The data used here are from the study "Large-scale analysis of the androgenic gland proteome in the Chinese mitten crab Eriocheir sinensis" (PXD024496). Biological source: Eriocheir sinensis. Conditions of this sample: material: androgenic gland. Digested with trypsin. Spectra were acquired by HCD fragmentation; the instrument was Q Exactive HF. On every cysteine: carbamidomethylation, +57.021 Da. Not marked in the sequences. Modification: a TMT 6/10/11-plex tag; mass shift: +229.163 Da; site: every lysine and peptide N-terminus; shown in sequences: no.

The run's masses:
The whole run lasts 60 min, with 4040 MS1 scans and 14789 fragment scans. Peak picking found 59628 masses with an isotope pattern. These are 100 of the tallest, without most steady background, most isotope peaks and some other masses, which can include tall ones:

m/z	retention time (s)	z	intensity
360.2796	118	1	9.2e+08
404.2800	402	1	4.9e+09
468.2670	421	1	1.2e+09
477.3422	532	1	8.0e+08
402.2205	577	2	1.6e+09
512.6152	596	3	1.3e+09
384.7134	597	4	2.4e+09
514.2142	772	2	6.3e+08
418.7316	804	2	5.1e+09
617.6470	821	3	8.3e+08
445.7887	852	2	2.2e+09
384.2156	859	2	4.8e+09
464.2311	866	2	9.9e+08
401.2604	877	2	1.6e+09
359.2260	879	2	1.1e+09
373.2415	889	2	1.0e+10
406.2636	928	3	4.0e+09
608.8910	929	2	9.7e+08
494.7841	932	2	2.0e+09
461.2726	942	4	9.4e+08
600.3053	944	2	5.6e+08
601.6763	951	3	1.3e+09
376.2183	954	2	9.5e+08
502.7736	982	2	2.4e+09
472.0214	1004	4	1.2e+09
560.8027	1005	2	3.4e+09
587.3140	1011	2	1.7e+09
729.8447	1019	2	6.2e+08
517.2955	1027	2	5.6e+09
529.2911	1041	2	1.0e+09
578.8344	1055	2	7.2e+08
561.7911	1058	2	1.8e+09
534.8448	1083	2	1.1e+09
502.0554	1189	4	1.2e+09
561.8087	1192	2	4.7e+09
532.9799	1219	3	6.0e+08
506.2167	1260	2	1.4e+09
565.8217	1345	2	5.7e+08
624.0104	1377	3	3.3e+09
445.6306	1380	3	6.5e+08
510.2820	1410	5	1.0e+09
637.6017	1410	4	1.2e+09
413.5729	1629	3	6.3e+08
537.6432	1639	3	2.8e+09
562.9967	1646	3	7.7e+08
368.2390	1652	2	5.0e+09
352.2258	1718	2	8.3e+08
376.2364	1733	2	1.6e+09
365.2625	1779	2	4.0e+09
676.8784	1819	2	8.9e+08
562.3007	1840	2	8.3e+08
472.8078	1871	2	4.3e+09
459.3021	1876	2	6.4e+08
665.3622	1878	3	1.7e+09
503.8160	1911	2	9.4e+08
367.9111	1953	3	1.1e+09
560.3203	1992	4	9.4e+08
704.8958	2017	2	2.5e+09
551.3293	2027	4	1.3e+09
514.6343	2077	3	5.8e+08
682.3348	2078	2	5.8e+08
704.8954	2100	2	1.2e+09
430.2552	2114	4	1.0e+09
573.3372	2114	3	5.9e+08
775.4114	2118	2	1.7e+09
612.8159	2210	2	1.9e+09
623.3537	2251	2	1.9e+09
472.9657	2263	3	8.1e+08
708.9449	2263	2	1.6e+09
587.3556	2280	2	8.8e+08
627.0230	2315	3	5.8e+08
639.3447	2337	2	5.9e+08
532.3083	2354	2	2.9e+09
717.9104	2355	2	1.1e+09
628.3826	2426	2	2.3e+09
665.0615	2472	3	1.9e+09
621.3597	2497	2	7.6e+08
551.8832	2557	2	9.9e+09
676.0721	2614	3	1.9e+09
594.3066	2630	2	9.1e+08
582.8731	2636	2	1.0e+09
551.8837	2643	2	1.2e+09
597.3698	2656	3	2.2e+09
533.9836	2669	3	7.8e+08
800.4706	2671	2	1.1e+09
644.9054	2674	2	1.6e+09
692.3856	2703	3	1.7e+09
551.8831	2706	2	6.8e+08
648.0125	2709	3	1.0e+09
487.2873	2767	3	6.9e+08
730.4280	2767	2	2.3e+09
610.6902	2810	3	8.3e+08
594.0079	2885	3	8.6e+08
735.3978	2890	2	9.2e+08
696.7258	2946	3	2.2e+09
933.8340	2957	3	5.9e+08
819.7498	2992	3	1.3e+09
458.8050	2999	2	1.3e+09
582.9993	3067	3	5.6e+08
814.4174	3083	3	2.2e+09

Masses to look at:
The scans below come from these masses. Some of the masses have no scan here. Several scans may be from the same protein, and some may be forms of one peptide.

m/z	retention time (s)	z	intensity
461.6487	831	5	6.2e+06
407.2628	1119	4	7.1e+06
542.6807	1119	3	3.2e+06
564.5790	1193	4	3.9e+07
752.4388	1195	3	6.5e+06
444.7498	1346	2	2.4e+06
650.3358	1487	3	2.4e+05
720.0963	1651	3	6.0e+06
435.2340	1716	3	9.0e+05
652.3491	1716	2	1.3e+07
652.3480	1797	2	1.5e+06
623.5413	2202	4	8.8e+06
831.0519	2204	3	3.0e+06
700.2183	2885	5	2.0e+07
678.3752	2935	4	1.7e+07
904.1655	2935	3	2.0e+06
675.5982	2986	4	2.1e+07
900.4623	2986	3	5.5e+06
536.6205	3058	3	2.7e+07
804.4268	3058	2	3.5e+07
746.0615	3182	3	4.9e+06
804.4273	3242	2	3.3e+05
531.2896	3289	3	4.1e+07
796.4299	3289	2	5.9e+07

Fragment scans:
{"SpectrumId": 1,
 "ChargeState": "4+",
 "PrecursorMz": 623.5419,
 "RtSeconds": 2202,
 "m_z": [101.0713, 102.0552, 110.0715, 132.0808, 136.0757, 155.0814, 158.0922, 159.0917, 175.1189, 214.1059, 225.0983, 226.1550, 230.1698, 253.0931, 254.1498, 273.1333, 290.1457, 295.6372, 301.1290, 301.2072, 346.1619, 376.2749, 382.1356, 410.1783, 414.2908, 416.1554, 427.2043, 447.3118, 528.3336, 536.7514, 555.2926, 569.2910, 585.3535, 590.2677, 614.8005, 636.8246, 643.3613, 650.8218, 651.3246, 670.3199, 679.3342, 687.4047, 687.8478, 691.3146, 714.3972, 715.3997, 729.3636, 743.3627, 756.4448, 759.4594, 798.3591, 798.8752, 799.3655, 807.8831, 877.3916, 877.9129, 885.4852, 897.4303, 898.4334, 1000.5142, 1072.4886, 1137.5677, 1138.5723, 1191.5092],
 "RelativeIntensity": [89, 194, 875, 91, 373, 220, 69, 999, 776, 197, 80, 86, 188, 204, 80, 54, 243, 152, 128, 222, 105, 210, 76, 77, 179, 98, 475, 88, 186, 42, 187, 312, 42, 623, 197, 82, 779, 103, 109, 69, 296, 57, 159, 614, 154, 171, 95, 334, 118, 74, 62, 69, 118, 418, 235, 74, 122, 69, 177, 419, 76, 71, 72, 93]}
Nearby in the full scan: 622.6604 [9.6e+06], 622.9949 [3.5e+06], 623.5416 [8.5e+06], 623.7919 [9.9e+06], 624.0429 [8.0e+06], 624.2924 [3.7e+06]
Labelled peaks:
y1+ 175.1189
y2+ 290.1457
y3+ 427.2043
y3++ 214.1059
y4+ 590.2677
y4++ 295.6372
y5+ 691.3146
y5++ 346.1619
y6+ 877.3916
y9+ 1191.5092
b1+ 301.2072
b2+ 414.2908
b3+ 528.3336
b4+ 643.3613
b5+ 756.4448
b6+ 885.4852
b7+ 1000.5142
b8+ 1137.5677
b8++ 569.2910
b9++ 650.8218
b10++ 679.3342
b11++ 743.3627
b12++ 807.8831
y1-NH3+ 158.0922
y3-NH3+ 410.1783
b12-H2O++ 798.8752
b12-NH3++ 799.3655
internal-DH-CO 225.0983
internal-DH 253.0931
internal-HY-CO 273.1333
internal-HY 301.1290
internal-EDH 382.1356
internal-DHY 416.1554
imm(Q) 101.0713
imm(E) 102.0552
imm(H) 110.0715
imm(Y) 136.0757
imm(W) 159.0917
whole tag 230.1698
b9++ isotope 651.3246
b8+ isotope 1138.5723
Proposed sequence: AINDLEDHYGQEWTYHDR [99%]

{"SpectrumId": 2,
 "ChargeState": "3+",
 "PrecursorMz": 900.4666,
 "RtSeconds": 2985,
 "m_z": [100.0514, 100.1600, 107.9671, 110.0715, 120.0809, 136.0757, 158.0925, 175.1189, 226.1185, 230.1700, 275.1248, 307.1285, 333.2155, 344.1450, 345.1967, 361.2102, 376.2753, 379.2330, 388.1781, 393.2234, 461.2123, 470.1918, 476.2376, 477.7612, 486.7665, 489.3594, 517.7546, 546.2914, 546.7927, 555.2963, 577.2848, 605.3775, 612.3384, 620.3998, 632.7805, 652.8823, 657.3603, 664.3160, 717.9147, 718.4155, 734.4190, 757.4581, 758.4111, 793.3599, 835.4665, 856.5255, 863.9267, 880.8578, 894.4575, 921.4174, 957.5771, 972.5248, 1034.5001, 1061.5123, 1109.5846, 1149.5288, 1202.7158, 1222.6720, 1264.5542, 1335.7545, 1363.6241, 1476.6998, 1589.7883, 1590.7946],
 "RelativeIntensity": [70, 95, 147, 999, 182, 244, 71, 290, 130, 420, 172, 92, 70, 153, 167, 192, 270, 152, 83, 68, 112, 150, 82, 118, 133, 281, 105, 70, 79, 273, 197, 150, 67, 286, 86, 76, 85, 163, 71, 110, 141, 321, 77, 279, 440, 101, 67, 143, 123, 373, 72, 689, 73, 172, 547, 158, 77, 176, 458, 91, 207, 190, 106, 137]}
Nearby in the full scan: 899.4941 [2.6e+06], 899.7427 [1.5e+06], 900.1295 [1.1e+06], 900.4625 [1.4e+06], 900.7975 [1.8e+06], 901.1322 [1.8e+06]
Labelled peaks:
y1+ 175.1189
y3+ 393.2234
y5+ 605.3775
y6+ 734.4190
y7+ 835.4665
y8+ 972.5248
y8++ 486.7665
y9+ 1109.5846
y9++ 555.2963
y10+ 1222.6720
y11+ 1335.7545
y12++ 717.9147
b1+ 345.1967
b2+ 476.2376
b3+ 577.2848
b4+ 664.3160
b5+ 793.3599
b6+ 921.4174
b7+ 1034.5001
b8+ 1149.5288
b9+ 1264.5542
b10+ 1363.6241
b11+ 1476.6998
b12+ 1589.7883
b13++ 863.9267
y1-NH3+ 158.0925
y8-H2O++ 477.7612
y9-H2O++ 546.2914
precursor-NH3+++ 894.4575
internal-HH 275.1248
internal-LDD 344.1450
imm(H) 110.0715
imm(F) 120.0809
whole tag 230.1700
y9-H2O++ isotope 546.7927
y12++ isotope 718.4155
b12+ isotope 1590.7946
Proposed sequence: DMTSEQLDDVLIHHTEIVFAR isolated at M+1 [99%]

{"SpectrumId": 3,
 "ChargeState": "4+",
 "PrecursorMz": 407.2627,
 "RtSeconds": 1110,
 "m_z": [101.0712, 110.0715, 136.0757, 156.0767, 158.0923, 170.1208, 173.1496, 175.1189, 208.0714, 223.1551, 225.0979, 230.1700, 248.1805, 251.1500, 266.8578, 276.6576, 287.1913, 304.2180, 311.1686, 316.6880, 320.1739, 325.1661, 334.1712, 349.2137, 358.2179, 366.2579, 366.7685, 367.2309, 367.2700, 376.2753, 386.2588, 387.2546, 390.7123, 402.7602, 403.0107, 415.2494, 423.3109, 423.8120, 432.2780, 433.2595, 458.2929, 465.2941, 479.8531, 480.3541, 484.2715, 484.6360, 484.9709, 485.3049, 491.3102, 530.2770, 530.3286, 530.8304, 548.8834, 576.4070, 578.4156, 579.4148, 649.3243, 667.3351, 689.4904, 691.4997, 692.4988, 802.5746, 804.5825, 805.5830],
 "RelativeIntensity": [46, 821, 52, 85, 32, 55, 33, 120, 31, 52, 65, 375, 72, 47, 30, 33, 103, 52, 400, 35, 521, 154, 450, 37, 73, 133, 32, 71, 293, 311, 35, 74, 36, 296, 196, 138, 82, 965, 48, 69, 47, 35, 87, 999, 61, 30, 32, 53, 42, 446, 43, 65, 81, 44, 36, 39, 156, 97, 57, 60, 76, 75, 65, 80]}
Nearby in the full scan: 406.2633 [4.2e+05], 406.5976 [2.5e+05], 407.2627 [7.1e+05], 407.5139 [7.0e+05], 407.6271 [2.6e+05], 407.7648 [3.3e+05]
Labelled peaks:
y1+ 376.2753
y2++ 367.2700
y3++ 423.8120
y4++ 480.3541
y5++ 548.8834
y5+++ 366.2579
b1+ 287.1913
b2+ 415.2494
b3+ 530.2770
b4+ 667.3351
b4++ 334.1712
b5++ 390.7123
b4-H2O+ 649.3243
b4-H2O++ 325.1661
a2+ 387.2546
precursor-H2O++++ 402.7602
internal-HL-CO 223.1551
internal-HL 251.1500
imm(Q) 101.0712
imm(H) 110.0715
whole tag 230.1700
precursor-H2O++++ isotope 403.0107
Proposed sequence: GQN(deam)HLIKK [99%]

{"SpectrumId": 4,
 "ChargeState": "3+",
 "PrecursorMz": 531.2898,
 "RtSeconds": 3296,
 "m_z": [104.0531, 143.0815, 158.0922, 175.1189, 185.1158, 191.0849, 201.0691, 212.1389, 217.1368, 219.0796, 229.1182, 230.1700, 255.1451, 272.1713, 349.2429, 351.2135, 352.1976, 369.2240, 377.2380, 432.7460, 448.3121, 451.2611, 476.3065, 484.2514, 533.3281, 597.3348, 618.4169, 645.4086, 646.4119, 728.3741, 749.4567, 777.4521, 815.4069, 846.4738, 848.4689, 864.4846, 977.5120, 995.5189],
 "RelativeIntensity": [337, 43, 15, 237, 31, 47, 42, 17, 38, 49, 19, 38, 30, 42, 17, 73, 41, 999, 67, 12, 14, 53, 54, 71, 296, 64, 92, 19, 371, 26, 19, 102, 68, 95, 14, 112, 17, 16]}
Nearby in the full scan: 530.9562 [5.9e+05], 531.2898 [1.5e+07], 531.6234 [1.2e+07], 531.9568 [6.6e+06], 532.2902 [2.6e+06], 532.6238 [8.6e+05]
Labelled peaks:
y1+ 175.1189
y2+ 272.1713
y3+ 369.2240
y3++ 185.1158
y4+ 484.2514
y5+ 597.3348
y6+ 728.3741
y7+ 815.4069
b1+ 377.2380
b2+ 476.3065
b3+ 533.3281
b4+ 646.4119
b5+ 777.4521
b6+ 864.4846
b7+ 995.5189
y1-NH3+ 158.0922
y2-NH3+ 255.1451
y3-H2O+ 351.2135
y3-NH3+ 352.1976
b6-H2O+ 846.4738
b7-H2O+ 977.5120
a1+ 349.2429
a2+ 448.3121
a4+ 618.4169
a5+ 749.4567
internal-MS-CO 191.0849
internal-MS-H2O 201.0691
internal-MS 219.0796
internal-ID 229.1182
imm(M) 104.0531
whole tag 230.1700
Proposed sequence: FVGLMSMIDPPR [99%]

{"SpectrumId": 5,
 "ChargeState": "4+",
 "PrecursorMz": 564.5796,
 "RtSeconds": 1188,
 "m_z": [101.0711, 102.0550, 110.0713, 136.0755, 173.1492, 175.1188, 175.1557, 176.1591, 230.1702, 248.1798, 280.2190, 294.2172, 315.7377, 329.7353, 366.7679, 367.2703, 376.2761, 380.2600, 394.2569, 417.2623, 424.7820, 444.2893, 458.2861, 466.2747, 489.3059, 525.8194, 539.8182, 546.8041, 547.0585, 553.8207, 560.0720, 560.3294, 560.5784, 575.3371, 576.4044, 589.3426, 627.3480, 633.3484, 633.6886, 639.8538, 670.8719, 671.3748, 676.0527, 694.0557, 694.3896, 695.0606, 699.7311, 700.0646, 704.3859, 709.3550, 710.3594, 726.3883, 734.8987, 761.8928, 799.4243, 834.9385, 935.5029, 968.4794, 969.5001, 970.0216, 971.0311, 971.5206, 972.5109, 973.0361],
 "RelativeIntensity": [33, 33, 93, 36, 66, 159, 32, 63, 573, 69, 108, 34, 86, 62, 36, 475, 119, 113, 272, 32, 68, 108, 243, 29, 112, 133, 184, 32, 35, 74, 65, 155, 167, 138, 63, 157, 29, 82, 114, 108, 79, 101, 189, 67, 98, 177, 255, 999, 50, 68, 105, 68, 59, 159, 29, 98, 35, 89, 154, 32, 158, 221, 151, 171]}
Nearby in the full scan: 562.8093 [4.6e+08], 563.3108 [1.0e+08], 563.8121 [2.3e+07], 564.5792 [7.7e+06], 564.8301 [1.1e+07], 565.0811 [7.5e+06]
Labelled peaks:
y1+ 376.2761
y2++ 367.2703
y3++ 424.7820
y4++ 489.3059
y5++ 553.8207
y6++ 589.3426
y7++ 670.8719
y8++ 734.8987
y9++ 799.4243
y10++ 834.9385
b1++ 294.2172
b2++ 329.7353
b3++ 394.2569
b4++ 458.2861
b5++ 539.8182
b6++ 575.3371
b7++ 639.8538
b8++ 704.3859
b9++ 761.8928
b10+++ 627.3480
y8-NH3++ 726.3883
precursor-H2O++++ 560.0720
precursor-NH3++++ 560.3294
imm(Q) 101.0711
imm(E) 102.0550
imm(Y) 136.0755
whole tag 230.1702
precursor-NH3++++ isotope 560.5784
y7++ isotope 671.3748
Proposed sequence: KAEQYAEEDKK [99%]

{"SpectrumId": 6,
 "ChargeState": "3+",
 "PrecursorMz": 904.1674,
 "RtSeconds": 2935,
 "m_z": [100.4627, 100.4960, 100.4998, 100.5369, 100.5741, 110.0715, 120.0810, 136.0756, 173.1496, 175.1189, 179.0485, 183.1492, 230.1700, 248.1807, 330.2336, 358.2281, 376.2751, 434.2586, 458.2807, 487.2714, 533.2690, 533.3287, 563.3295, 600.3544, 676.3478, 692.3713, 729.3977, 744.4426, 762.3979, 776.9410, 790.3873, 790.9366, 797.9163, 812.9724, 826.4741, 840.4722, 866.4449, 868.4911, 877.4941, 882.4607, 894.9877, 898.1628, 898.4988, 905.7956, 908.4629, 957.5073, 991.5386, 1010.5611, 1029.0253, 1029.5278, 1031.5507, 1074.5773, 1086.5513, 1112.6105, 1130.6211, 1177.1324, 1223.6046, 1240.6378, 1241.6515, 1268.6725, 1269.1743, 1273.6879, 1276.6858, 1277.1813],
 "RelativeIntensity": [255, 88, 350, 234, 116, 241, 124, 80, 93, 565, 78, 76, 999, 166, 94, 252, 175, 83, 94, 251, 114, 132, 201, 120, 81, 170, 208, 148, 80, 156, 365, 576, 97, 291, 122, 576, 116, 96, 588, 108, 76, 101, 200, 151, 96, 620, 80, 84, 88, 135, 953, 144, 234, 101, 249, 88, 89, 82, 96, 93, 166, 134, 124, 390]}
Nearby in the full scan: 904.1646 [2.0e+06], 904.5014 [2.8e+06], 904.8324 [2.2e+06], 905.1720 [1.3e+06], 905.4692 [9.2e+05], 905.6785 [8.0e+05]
Labelled peaks:
y1+ 175.1189
y4+ 563.3295
y5+ 692.3713
y8+ 1031.5507
y9+ 1130.6211
y10++ 744.4426
y11++ 812.9724
y12++ 877.4941
y14++ 991.5386
y16++ 1112.6105
y17++ 1177.1324
b1+ 358.2281
b2+ 487.2714
b3+ 600.3544
b4+ 729.3977
b6+ 957.5073
b7+ 1086.5513
b8+ 1223.6046
b9++ 790.9366
b10++ 840.4722
b14++ 1074.5773
y12-H2O++ 868.4911
a1+ 330.2336
precursor-H2O+++ 898.1628
imm(H) 110.0715
imm(F) 120.0810
whole tag 230.1700
precursor-H2O+++ isotope 898.4988
Proposed sequence: QELELDEHKVPIEELFQR [99%]

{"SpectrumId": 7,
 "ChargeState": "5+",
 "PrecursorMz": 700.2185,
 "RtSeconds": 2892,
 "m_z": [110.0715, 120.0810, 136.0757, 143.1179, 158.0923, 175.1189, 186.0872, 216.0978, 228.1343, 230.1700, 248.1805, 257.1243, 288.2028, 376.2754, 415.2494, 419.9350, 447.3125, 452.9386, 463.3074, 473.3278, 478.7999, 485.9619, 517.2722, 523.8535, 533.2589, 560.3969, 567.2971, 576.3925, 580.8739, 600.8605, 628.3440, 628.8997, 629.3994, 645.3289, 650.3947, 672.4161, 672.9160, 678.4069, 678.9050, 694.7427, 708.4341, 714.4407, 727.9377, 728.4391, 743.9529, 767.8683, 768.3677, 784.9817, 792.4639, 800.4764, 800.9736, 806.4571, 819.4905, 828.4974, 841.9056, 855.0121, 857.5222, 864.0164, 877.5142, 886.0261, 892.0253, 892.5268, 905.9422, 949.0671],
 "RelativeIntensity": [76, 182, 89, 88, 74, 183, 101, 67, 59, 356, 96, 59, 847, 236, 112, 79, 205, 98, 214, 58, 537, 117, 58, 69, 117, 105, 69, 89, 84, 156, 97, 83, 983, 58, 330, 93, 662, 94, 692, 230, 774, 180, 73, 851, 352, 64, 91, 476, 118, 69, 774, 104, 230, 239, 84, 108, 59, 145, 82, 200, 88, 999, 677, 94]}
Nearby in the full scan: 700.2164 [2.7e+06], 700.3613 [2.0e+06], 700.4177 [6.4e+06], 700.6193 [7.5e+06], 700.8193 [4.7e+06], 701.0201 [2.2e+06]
Labelled peaks:
y1+ 376.2754
y2+ 447.3125
y3+ 560.3969
y5++ 523.8535
y6++ 580.8739
y7++ 629.3994
y7+++ 419.9350
y8++ 672.9160
y9++ 708.4341
y10++ 743.9529
y11++ 800.9736
y12++ 857.5222
y13++ 886.0261
b2+ 415.2494
b5++ 478.7999
b7++ 600.8605
b8++ 650.3947
b9++ 678.9050
b10++ 728.4391
b11++ 784.9817
b12++ 828.4974
b13++ 864.0164
b14++ 892.5268
b15++ 949.0671
y4-NH3+ 672.4161
y11-NH3++ 792.4639
y13-NH3++ 877.5142
b12-H2O++ 819.4905
b13-H2O++ 855.0121
internal-NA-CO 158.0923
internal-NA 186.0872
internal-SAG 216.0978
internal-IN 228.1343
internal-NAA 257.1243
imm(F) 120.0810
whole tag 230.1700
Proposed sequence: GQPSKPFVGVLSAGINAASPNKELAK [99%]

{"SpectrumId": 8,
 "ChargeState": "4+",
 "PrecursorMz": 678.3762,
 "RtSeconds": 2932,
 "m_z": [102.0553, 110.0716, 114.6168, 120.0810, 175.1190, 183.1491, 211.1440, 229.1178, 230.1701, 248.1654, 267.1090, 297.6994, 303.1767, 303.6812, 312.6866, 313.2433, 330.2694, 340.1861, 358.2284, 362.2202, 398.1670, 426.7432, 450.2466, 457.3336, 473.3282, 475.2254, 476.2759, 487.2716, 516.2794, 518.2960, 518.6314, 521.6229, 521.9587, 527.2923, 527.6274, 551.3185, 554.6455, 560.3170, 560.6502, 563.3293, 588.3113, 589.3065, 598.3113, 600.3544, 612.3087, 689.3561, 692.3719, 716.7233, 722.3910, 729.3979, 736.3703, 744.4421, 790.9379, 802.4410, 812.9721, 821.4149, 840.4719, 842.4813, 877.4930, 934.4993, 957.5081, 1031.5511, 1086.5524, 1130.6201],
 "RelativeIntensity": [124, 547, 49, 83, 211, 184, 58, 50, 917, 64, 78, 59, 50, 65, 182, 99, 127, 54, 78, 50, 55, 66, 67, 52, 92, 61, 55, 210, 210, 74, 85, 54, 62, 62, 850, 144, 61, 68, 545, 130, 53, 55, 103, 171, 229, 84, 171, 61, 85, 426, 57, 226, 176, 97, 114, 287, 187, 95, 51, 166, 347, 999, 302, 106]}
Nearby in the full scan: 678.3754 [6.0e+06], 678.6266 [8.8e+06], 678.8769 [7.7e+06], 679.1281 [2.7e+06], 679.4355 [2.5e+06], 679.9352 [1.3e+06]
Same neutral mass as scan 6, in a different charge state and at about the same time. The peaks in common include that scan's y1+, y4+, y5+, y8+, y9+, y10++, y11++ and y12++.
Labelled peaks:
y1+ 175.1190
y2+ 303.1767
y3+ 450.2466
y4+ 563.3293
y5+ 692.3719
y6+ 821.4149
y7+ 934.4993
y8+ 1031.5511
y8++ 516.2794
y9+ 1130.6201
y10++ 744.4421
y11++ 812.9721
y12++ 877.4930
b1+ 358.2284
b2+ 487.2716
b3+ 600.3544
b4+ 729.3979
b5+ 842.4813
b6+ 957.5081
b7+ 1086.5524
b8++ 612.3087
b9++ 790.9379
b9+++ 527.6274
b10++ 840.4719
b10+++ 560.6502
b14+++ 716.7233
internal-PI-CO 183.1491
internal-PI 211.1440
internal-LD 229.1178
internal-EH 267.1090
internal-PIE 340.1861
internal-KV 457.3336
imm(E) 102.0553
imm(H) 110.0716
imm(F) 120.0810
whole tag 230.1701
Proposed sequence: QELELDEHKVPIEELFQR [99%]

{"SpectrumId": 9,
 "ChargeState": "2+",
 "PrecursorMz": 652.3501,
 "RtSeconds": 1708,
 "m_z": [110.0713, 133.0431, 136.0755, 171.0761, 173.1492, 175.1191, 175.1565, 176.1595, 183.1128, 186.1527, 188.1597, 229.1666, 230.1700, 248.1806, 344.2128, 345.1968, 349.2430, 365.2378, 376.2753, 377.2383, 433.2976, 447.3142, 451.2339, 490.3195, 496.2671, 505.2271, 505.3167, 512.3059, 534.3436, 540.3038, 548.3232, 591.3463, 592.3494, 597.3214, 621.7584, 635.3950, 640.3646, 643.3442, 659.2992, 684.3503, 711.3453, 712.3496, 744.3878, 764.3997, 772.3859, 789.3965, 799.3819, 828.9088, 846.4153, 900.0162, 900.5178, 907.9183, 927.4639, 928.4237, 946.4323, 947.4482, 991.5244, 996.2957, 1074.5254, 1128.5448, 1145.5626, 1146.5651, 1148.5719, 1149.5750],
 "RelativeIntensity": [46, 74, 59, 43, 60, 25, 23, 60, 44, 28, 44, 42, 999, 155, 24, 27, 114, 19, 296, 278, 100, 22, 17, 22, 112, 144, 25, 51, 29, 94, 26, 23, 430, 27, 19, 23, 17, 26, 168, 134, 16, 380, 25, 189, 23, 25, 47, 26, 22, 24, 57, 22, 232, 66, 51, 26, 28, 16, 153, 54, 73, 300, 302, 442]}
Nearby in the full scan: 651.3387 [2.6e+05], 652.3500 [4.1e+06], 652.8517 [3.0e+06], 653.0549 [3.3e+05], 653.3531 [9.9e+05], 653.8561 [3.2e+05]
Labelled peaks:
y1+ 376.2753
y2+ 505.3167
y3+ 592.3494
y5+ 764.3997
y6+ 927.4639
b1+ 377.2383
b2+ 540.3038
b3+ 597.3214
b4+ 712.3496
b5+ 799.3819
b6+ 928.4237
a1+ 349.2430
a2+ 512.3059
a4+ 684.3503
precursor-H2O++ 643.3442
imm(Y) 136.0755
whole tag 230.1700
Proposed sequence: FYGDSEK [95%]

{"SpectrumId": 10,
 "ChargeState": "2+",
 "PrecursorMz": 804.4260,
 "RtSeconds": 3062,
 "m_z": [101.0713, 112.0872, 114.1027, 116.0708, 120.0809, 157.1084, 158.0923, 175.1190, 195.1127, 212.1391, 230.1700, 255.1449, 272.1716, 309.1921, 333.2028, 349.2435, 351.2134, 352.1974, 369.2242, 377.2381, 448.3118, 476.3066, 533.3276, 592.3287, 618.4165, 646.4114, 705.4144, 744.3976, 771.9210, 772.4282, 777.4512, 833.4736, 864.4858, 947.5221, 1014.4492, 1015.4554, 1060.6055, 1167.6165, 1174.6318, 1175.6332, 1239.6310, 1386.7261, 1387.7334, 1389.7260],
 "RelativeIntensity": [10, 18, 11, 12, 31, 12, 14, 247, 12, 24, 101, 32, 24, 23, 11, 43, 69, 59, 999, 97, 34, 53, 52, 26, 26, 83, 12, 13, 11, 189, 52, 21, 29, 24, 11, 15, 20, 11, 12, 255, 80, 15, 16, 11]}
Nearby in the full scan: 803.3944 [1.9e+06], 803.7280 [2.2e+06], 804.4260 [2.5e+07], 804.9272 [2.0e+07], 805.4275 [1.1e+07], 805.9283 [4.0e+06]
Relative to scan 4, this peptide measures about 15.99 Da heavier. Recurring here: scan 4's b2+, b3+, b4+, b5+, b6+, y1+, y2+ and y3+.
Labelled peaks:
y1+ 175.1190
y2+ 272.1716
y3+ 369.2242
b1+ 377.2381
b2+ 476.3066
b3+ 533.3276
b4+ 646.4114
b5+ 777.4512
b6+ 864.4858
b9+ 1239.6310
y1-H2O+ 157.1084
y1-NH3+ 158.0923
y2-NH3+ 255.1449
y3-H2O+ 351.2134
y3-NH3+ 352.1974
y11-CH4SO+ 1167.6165
b7-CH4SO+ 947.5221
b8-CH4SO+ 1060.6055
b9-CH4SO+ 1175.6332
a1+ 349.2435
a2+ 448.3118
a4+ 618.4165
precursor-CH4SO++ 772.4282
internal-PP 195.1127
imm(R-NH3) 112.0872
imm(F) 120.0809
whole tag 230.1700
Proposed sequence: FVGLMSM(ox)IDPPR [99%]

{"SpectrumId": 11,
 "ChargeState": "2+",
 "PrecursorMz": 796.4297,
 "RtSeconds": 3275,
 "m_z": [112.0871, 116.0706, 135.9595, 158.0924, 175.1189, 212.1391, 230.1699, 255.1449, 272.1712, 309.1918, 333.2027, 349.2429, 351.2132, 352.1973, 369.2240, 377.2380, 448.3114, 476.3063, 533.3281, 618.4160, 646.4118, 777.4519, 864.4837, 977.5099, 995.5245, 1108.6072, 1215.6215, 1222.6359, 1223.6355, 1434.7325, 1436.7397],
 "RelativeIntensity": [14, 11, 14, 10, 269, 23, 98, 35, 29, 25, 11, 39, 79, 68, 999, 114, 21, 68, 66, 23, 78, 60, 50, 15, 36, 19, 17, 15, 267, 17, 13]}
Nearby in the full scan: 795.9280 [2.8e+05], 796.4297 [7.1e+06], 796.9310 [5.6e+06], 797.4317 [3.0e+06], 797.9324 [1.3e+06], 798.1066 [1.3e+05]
The same neutral mass as scan 4, in a different charge state and at about the same time. The peaks in common include scan 4's b3+, b4+, b5+, b6+, b7+, y1+, y2+ and y3+.
Labelled peaks:
y1+ 175.1189
y2+ 272.1712
y3+ 369.2240
y11+ 1215.6215
b1+ 377.2380
b2+ 476.3063
b3+ 533.3281
b4+ 646.4118
b5+ 777.4519
b6+ 864.4837
b7+ 995.5245
b8+ 1108.6072
b9+ 1223.6355
y1-NH3+ 158.0924
y2-NH3+ 255.1449
y3-H2O+ 351.2132
y3-NH3+ 352.1973
b7-H2O+ 977.5099
a1+ 349.2429
a2+ 448.3114
a4+ 618.4160
imm(R-NH3) 112.0871
whole tag 230.1699
Proposed sequence: FVGLMSMIDPPR [99%]

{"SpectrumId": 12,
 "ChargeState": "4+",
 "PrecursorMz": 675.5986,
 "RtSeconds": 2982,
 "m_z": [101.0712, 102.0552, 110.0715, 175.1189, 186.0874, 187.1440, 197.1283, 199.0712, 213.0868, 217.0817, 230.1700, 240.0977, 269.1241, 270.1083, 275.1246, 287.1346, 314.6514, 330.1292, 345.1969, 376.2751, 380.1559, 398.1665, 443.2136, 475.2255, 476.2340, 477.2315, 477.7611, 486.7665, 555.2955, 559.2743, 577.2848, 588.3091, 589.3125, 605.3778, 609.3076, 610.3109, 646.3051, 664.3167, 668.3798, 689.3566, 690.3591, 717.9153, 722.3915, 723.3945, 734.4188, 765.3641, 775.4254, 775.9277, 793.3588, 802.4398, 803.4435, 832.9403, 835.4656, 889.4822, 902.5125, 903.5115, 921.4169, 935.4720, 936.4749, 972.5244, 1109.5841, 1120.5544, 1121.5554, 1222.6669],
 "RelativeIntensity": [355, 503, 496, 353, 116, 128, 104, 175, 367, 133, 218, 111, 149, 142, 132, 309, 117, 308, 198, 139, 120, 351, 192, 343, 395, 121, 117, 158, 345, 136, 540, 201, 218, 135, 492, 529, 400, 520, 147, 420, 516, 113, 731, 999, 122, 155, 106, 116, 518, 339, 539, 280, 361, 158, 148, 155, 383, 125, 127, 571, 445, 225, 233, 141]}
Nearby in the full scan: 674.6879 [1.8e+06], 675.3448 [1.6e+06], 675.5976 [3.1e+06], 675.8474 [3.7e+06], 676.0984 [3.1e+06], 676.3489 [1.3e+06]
Labelled peaks:
y1+ 175.1189
y5+ 605.3778
y6+ 734.4188
y7+ 835.4656
y8+ 972.5244
y8++ 486.7665
y9+ 1109.5841
y9++ 555.2955
y10+ 1222.6669
y11++ 668.3798
y12++ 717.9153
y13++ 775.4254
y14++ 832.9403
y15++ 889.4822
b1+ 345.1969
b2+ 476.2340
b3+ 577.2848
b4+ 664.3167
b5+ 793.3588
b6+ 921.4169
y8-H2O++ 477.7611
b3-H2O+ 559.2743
b4-H2O+ 646.3051
a5+ 765.3641
internal-DDV 330.1292
internal-LDDV 443.2136
imm(Q) 101.0712
imm(E) 102.0552
imm(H) 110.0715
whole tag 230.1700
y13++ isotope 775.9277
Proposed sequence: DMTSEQLDDVLIHHTEIVFAR isolated at M+1 [99%]

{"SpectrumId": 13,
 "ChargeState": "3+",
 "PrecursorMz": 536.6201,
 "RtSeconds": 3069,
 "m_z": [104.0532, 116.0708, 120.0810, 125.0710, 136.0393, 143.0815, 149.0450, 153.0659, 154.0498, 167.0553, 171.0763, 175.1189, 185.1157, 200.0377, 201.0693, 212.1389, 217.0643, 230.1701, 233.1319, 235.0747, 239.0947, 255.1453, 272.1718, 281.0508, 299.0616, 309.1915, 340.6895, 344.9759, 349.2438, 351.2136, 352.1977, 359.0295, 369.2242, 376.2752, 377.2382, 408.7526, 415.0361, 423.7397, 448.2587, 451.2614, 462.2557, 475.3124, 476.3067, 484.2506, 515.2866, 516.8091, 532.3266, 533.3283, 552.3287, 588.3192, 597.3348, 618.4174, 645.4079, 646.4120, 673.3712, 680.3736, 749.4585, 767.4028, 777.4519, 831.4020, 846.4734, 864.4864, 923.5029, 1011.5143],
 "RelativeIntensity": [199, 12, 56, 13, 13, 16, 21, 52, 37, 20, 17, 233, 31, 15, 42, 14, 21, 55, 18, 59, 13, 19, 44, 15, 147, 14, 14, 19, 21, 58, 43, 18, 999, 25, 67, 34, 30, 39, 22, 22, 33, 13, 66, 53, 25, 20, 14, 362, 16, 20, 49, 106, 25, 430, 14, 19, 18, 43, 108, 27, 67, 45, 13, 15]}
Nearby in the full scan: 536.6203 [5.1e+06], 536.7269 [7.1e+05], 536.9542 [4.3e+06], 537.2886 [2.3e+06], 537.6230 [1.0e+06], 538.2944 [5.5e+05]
The same neutral mass as scan 10, at another charge and at about the same time. The peaks in common include that scan's b2+, b3+, b4+, b5+, b6+, y1+, y2+ and y3+.
Labelled peaks:
y1+ 175.1189
y2+ 272.1718
y3+ 369.2242
y3++ 185.1157
y4+ 484.2506
y5+ 597.3348
y7+ 831.4020
b1+ 377.2382
b2+ 476.3067
b3+ 533.3283
b4+ 646.4120
b5+ 777.4519
b6+ 864.4864
b7+ 1011.5143
y2-NH3+ 255.1453
y3-H2O+ 351.2136
y3-NH3+ 352.1977
y6-CH4SO+ 680.3736
y7-CH4SO+ 767.4028
b6-H2O+ 846.4734
a1+ 349.2438
a4+ 618.4174
a5+ 749.4585
precursor-CH4SO+++ 515.2866
internal-SM(ox)-H2O 217.0643
internal-SM(ox) 235.0747
imm(M) 104.0532
imm(F) 120.0810
whole tag 230.1701
Proposed sequence: FVGLMSM(ox)IDPPR [99%]

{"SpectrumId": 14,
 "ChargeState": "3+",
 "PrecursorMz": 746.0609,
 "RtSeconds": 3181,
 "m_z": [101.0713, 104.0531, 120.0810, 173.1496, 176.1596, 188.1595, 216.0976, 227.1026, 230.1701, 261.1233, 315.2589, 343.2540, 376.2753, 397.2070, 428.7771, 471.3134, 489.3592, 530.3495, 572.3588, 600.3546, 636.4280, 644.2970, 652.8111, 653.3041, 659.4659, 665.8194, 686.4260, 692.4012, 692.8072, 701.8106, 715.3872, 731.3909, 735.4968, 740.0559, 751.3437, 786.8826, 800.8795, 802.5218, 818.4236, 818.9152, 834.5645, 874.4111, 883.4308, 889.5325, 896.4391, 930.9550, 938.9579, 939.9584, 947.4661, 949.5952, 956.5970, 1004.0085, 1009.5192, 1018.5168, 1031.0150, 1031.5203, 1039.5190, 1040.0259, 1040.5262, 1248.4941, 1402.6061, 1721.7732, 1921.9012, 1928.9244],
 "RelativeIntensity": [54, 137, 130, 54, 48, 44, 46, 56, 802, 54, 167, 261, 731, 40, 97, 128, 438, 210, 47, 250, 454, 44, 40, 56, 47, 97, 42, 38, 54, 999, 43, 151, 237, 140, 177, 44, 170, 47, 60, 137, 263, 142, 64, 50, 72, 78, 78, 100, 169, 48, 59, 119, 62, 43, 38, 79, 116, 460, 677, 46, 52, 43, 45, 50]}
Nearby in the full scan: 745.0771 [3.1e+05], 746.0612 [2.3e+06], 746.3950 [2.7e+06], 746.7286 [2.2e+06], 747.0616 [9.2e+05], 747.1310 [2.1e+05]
Labelled peaks:
y1+ 376.2753
y2+ 489.3592
y3+ 636.4280
y4+ 735.4968
y5+ 834.5645
y12++ 818.9152
y13++ 883.4308
y14++ 947.4661
b1+ 343.2540
b2+ 471.3134
b3+ 600.3546
b4+ 731.3909
b5+ 818.4236
b10+ 1402.6061
y14-NH3++ 938.9579
a1+ 315.2589
a3+ 572.3588
precursor-H2O+++ 740.0559
internal-SQ 216.0976
imm(Q) 101.0713
imm(M) 104.0531
imm(F) 120.0810
whole tag 230.1701
Proposed sequence: LQEMSSQMTDVVFLK with a sodium ion in place of a proton (+21.982 Da); the site is not settled [90%]

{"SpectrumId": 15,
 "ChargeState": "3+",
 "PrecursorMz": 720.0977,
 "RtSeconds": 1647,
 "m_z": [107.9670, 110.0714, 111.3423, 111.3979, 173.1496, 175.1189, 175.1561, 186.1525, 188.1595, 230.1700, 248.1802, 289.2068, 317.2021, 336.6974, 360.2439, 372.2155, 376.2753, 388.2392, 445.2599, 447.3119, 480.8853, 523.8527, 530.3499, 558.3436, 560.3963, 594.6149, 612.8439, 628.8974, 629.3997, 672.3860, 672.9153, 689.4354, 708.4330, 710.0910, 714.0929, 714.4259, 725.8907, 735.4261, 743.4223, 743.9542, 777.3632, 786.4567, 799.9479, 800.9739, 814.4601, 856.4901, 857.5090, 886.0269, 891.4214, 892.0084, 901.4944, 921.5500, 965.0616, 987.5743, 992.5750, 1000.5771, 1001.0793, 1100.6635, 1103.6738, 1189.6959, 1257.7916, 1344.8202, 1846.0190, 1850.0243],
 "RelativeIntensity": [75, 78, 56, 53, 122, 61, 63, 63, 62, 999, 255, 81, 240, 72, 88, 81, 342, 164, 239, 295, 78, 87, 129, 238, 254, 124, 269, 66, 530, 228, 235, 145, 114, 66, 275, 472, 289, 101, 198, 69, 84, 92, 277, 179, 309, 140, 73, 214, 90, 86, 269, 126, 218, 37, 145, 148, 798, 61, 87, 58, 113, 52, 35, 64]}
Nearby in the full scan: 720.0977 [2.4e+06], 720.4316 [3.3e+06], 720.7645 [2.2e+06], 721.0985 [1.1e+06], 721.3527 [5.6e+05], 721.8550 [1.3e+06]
Against scan 7, the neutral mass is about 1338.78 Da lighter. Shared peaks include that scan's y5++, y7++, y8++, y9++, y10++, y11++, y12++ and y13++.
Labelled peaks:
y1+ 376.2753
y2+ 447.3119
y3+ 560.3963
y4+ 689.4354
y5++ 523.8527
y7+ 1257.7916
y7++ 629.3997
y8+ 1344.8202
y8++ 672.9153
y9++ 708.4330
y10++ 743.9542
y11++ 800.9739
y12++ 857.5090
y13++ 886.0269
y14++ 921.5500
b1+ 317.2021
b2+ 388.2392
b3+ 445.2599
b4+ 558.3436
b5+ 672.3860
b6+ 743.4223
b7+ 814.4601
b8+ 901.4944
b11++ 735.4261
b12++ 799.9479
b13++ 856.4901
b14++ 892.0084
a1+ 289.2068
a2+ 360.2439
a4+ 530.3499
precursor-H2O+++ 714.0929
precursor-NH3+++ 714.4259
whole tag 230.1700
Proposed sequence: SAGINAASPNKELAK [99%]

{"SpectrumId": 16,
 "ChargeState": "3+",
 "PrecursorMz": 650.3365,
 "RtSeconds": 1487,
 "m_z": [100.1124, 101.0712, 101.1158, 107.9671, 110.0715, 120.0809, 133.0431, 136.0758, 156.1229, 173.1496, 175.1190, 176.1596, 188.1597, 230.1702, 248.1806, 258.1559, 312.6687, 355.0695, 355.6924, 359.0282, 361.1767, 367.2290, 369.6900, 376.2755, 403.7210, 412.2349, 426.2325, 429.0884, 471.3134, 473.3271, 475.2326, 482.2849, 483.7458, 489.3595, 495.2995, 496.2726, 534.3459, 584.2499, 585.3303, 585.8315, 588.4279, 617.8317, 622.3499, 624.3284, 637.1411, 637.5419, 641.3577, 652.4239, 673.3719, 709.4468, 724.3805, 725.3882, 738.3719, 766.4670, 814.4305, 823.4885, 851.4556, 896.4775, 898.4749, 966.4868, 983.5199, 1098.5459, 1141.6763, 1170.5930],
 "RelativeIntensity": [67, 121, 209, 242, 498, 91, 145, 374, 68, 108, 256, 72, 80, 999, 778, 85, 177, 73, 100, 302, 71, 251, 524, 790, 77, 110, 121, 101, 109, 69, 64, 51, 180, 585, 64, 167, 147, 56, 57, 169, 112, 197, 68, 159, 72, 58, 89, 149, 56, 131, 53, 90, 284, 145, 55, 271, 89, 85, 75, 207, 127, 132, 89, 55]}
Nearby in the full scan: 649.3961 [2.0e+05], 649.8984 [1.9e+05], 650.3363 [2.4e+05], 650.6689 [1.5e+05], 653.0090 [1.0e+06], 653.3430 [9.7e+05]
Labelled peaks:
y1+ 376.2755
y2+ 489.3595
y3+ 652.4239
y4+ 709.4468
y5+ 766.4670
y6+ 823.4885
y7+ 983.5199
y8+ 1098.5459
b1+ 367.2290
b2+ 496.2726
b3+ 624.3284
b3++ 312.6687
b4+ 738.3719
b4++ 369.6900
b5+ 851.4556
b5++ 426.2325
b6+ 966.4868
b6++ 483.7458
b4-NH3++ 361.1767
b6-NH3++ 475.2326
imm(Q) 101.0712
imm(H) 110.0715
imm(C(cam)) 133.0431
imm(Y) 136.0758
whole tag 230.1702
Proposed sequence: HEQNIDCGGGYLK [99%]

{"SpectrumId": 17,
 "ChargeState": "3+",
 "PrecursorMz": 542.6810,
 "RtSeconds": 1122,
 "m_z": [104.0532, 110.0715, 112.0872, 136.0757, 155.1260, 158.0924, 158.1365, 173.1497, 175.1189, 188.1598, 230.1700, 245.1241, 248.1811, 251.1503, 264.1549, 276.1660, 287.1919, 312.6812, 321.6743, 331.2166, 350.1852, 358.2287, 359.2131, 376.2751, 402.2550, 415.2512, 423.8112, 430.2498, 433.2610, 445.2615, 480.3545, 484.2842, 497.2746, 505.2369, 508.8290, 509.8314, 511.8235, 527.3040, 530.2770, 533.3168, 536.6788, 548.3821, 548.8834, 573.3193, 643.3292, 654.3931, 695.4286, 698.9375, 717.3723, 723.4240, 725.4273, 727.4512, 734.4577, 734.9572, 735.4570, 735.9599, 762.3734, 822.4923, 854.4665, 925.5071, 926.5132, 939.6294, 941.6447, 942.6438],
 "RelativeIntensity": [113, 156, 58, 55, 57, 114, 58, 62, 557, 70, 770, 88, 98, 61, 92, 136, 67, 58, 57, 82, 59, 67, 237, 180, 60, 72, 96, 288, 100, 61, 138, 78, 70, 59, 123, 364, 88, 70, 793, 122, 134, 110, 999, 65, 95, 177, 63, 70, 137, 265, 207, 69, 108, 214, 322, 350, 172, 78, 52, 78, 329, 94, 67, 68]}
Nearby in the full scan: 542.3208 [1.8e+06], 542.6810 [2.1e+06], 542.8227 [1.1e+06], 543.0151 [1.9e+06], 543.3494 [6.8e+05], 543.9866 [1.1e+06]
The same neutral mass as scan 3, at another charge and at about the same time. Shared peaks include scan 3's b1+, b2+, b3+, y1+, y3++, y4++ and y5++.
Labelled peaks:
y1+ 376.2751
y3++ 423.8112
y4++ 480.3545
y5++ 548.8834
b1+ 287.1919
b2+ 415.2512
b3+ 530.2770
precursor-H2O+++ 536.6788
imm(H) 110.0715
whole tag 230.1700
Proposed sequence: GQN(deam)HLIKK [99%]

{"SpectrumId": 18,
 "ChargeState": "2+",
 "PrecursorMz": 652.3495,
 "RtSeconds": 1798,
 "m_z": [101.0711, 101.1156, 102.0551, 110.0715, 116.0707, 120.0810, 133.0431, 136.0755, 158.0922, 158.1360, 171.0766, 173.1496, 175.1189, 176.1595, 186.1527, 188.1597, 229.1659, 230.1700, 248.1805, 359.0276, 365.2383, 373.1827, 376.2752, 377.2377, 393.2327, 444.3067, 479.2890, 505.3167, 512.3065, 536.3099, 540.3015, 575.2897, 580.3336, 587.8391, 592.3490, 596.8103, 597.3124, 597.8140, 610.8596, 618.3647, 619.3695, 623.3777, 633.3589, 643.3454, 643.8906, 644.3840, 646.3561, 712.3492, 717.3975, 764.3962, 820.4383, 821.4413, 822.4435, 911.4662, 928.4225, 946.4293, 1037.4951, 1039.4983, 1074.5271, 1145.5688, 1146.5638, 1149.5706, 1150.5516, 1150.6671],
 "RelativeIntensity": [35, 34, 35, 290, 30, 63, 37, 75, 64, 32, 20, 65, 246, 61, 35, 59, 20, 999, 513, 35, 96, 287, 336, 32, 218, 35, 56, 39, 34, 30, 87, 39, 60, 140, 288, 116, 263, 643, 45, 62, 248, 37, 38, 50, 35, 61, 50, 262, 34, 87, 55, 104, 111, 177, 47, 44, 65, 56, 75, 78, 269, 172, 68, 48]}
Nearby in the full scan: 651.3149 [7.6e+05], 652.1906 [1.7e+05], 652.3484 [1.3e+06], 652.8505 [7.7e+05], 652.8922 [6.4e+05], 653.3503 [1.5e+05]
Same precursor as scan 9. Recurring here: that scan's b1+, b2+, b4+, b6+, y1+, y2+, y3+ and y5+.
Labelled peaks:
y1+ 376.2752
y2+ 505.3167
y3+ 592.3490
y5+ 764.3962
b1+ 377.2377
b2+ 540.3015
b4+ 712.3492
b6+ 928.4225
a2+ 512.3065
precursor-H2O++ 643.3454
imm(E) 102.0551
imm(F) 120.0810
imm(Y) 136.0755
whole tag 230.1700
Proposed sequence: FYGDSEK [98%]

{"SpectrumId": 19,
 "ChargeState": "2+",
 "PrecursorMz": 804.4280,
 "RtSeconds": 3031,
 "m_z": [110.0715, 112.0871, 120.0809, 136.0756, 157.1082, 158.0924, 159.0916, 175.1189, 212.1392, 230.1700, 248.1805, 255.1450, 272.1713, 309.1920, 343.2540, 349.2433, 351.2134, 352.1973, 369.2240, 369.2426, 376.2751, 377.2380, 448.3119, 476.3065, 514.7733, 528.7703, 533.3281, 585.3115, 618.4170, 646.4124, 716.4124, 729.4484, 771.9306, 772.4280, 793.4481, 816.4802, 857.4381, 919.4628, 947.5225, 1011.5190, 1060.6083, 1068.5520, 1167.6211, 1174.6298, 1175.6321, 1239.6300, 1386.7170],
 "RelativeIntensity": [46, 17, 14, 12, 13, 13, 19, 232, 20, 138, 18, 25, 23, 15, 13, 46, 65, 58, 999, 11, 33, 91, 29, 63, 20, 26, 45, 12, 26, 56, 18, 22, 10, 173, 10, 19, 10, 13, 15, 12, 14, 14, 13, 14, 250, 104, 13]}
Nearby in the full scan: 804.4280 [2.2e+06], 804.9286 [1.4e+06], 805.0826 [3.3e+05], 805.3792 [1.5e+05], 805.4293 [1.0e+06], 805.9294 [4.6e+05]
The same neutral mass as scan 13, in a different charge state. A modification may sit on another residue here, which would move the fragments between the two sites. Recurring here: that scan's b1+, b2+, b3+, b4+, b7+, y1+, y2+ and y3+.
Labelled peaks:
y1+ 175.1189
y2+ 272.1713
y3+ 369.2240
b1+ 377.2380
b2+ 476.3065
b3+ 533.3281
b4+ 646.4124
b5+ 793.4481
b7+ 1011.5190
b9+ 1239.6300
y1-H2O+ 157.1082
y1-NH3+ 158.0924
y2-NH3+ 255.1450
y3-H2O+ 351.2134
y3-NH3+ 352.1973
y10-CH4SO+ 1068.5520
y11-CH4SO+ 1167.6211
b5-CH4SO+ 729.4484
b6-CH4SO+ 816.4802
b7-CH4SO+ 947.5225
b8-CH4SO+ 1060.6083
b9-CH4SO+ 1175.6321
a1+ 349.2433
a2+ 448.3119
a4+ 618.4170
precursor-CH4SO++ 772.4280
imm(R-NH3) 112.0871
imm(F) 120.0809
whole tag 230.1700
Proposed sequence: FVGLM(ox)SMIDPPR [95%]

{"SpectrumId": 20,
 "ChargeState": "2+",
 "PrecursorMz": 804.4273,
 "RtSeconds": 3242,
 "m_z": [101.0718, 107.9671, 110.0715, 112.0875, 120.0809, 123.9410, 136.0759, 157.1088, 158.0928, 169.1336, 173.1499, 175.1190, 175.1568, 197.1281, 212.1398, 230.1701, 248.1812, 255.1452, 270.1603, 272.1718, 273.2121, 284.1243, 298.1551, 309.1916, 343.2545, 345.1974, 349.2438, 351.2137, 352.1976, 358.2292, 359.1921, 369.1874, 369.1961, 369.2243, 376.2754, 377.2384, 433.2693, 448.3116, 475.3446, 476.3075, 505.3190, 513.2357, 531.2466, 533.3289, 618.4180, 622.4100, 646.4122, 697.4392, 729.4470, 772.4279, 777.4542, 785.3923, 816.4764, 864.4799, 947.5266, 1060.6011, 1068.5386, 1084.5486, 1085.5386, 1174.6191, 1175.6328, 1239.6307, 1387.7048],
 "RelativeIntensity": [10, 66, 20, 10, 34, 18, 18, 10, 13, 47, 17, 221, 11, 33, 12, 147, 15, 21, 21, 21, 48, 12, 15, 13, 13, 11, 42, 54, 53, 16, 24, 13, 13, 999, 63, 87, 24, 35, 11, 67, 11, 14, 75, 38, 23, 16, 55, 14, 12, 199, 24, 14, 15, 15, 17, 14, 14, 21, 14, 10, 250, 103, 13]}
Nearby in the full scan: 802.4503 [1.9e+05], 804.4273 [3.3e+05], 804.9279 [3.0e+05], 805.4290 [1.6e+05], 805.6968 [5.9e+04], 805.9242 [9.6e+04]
Same precursor as scan 19, but 4 min later. A modification may sit on another residue here, which would move the fragments between the two sites. The peaks in common include that scan's b1+, b2+, b3+, b4+, b9+, y1+, y2+ and y3+.
Labelled peaks:
y1+ 175.1190
y2+ 272.1718
y3+ 369.2243
b1+ 377.2384
b2+ 476.3075
b3+ 533.3289
b4+ 646.4122
b5+ 777.4542
b6+ 864.4799
b9+ 1239.6307
y1-H2O+ 157.1088
y1-NH3+ 158.0928
y2-NH3+ 255.1452
y3-H2O+ 351.2137
y3-NH3+ 352.1976
b7-CH4SO+ 947.5266
b8-CH4SO+ 1060.6011
b9-CH4SO+ 1175.6328
a1+ 349.2438
a2+ 448.3116
a4+ 618.4180
precursor-CH4SO++ 772.4279
imm(R-NH3) 112.0875
imm(F) 120.0809
whole tag 230.1701
Proposed sequence: FVGLMSM(ox)IDPPR [98%]

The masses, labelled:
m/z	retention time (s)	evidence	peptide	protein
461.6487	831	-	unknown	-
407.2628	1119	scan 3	GQN(deam)HLIKK	Calreticulin (A0A193DUV8)
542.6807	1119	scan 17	GQN(deam)HLIKK	Calreticulin (A0A193DUV8)
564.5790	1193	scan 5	KAEQYAEEDKK	HSP70
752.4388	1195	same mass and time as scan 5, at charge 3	KAEQYAEEDKK	HSP70
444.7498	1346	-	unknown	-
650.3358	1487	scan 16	HEQNIDCGGGYLK	Calreticulin (A0A193DUV8)
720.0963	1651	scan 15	SAGINAASPNKELAK	malE
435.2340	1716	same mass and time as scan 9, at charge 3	FYGDSEK	Calreticulin (A0A193DUV8)
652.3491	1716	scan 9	FYGDSEK	Calreticulin (A0A193DUV8)
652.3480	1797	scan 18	FYGDSEK	Calreticulin (A0A193DUV8)
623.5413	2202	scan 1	AINDLEDHYGQEWTYHDR	Sodium/potassium-transporting ATPase subunit alpha (R4VGQ9)
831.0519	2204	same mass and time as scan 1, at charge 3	AINDLEDHYGQEWTYHDR	Sodium/potassium-transporting ATPase subunit alpha (R4VGQ9)
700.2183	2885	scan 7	GQPSKPFVGVLSAGINAASPNKELAK	malE
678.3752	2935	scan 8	QELELDEHKVPIEELFQR	Sodium/potassium-transporting ATPase subunit alpha (R4VGQ9)
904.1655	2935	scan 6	QELELDEHKVPIEELFQR	Sodium/potassium-transporting ATPase subunit alpha (R4VGQ9)
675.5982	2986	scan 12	DMTSEQLDDVLIHHTEIVFAR isolated at M+1	Sodium/potassium-transporting ATPase subunit alpha (R4VGQ9)
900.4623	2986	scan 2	DMTSEQLDDVLIHHTEIVFAR isolated at M+1	Sodium/potassium-transporting ATPase subunit alpha (R4VGQ9)
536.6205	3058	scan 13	FVGLMSM(ox)IDPPR	Sodium/potassium-transporting ATPase subunit alpha (R4VGQ9)
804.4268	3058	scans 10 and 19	FVGLMSM(ox)IDPPR	Sodium/potassium-transporting ATPase subunit alpha (R4VGQ9)
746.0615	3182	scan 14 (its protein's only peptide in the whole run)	LQEMSSQMTDVVFLK with a sodium ion in place of a proton (+21.982 Da) (unlocalised)	Thioredoxin (C4N5V0) (rests on one peptide)
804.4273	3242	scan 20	FVGLMSM(ox)IDPPR	Sodium/potassium-transporting ATPase subunit alpha (R4VGQ9)
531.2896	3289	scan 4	FVGLMSMIDPPR	Sodium/potassium-transporting ATPase subunit alpha (R4VGQ9)
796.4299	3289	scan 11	FVGLMSMIDPPR	Sodium/potassium-transporting ATPase subunit alpha (R4VGQ9)

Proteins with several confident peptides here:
- Scans 1, 2, 4, 6, 8, 10, 11, 12, 13, 19 and 20: 4 peptides of Sodium/potassium-transporting ATPase subunit alpha (R4VGQ9, Eriocheir sinensis). These scans cover residues 51-68, 599-610, 686-706 and 908-925 of its 1037 residues.
- Scans 3, 9, 16, 17 and 18: 3 peptides of Calreticulin (A0A193DUV8, Eriocheir sinensis). These scans cover residues 54-60, 97-109 and 150-157 of its 406 residues.
- Scans 7 and 15: 2 peptides of Maltose/maltodextrin-binding periplasmic protein (malE, P0AEX9, Escherichia coli). These scans cover residues 278-303 of its 396 residues.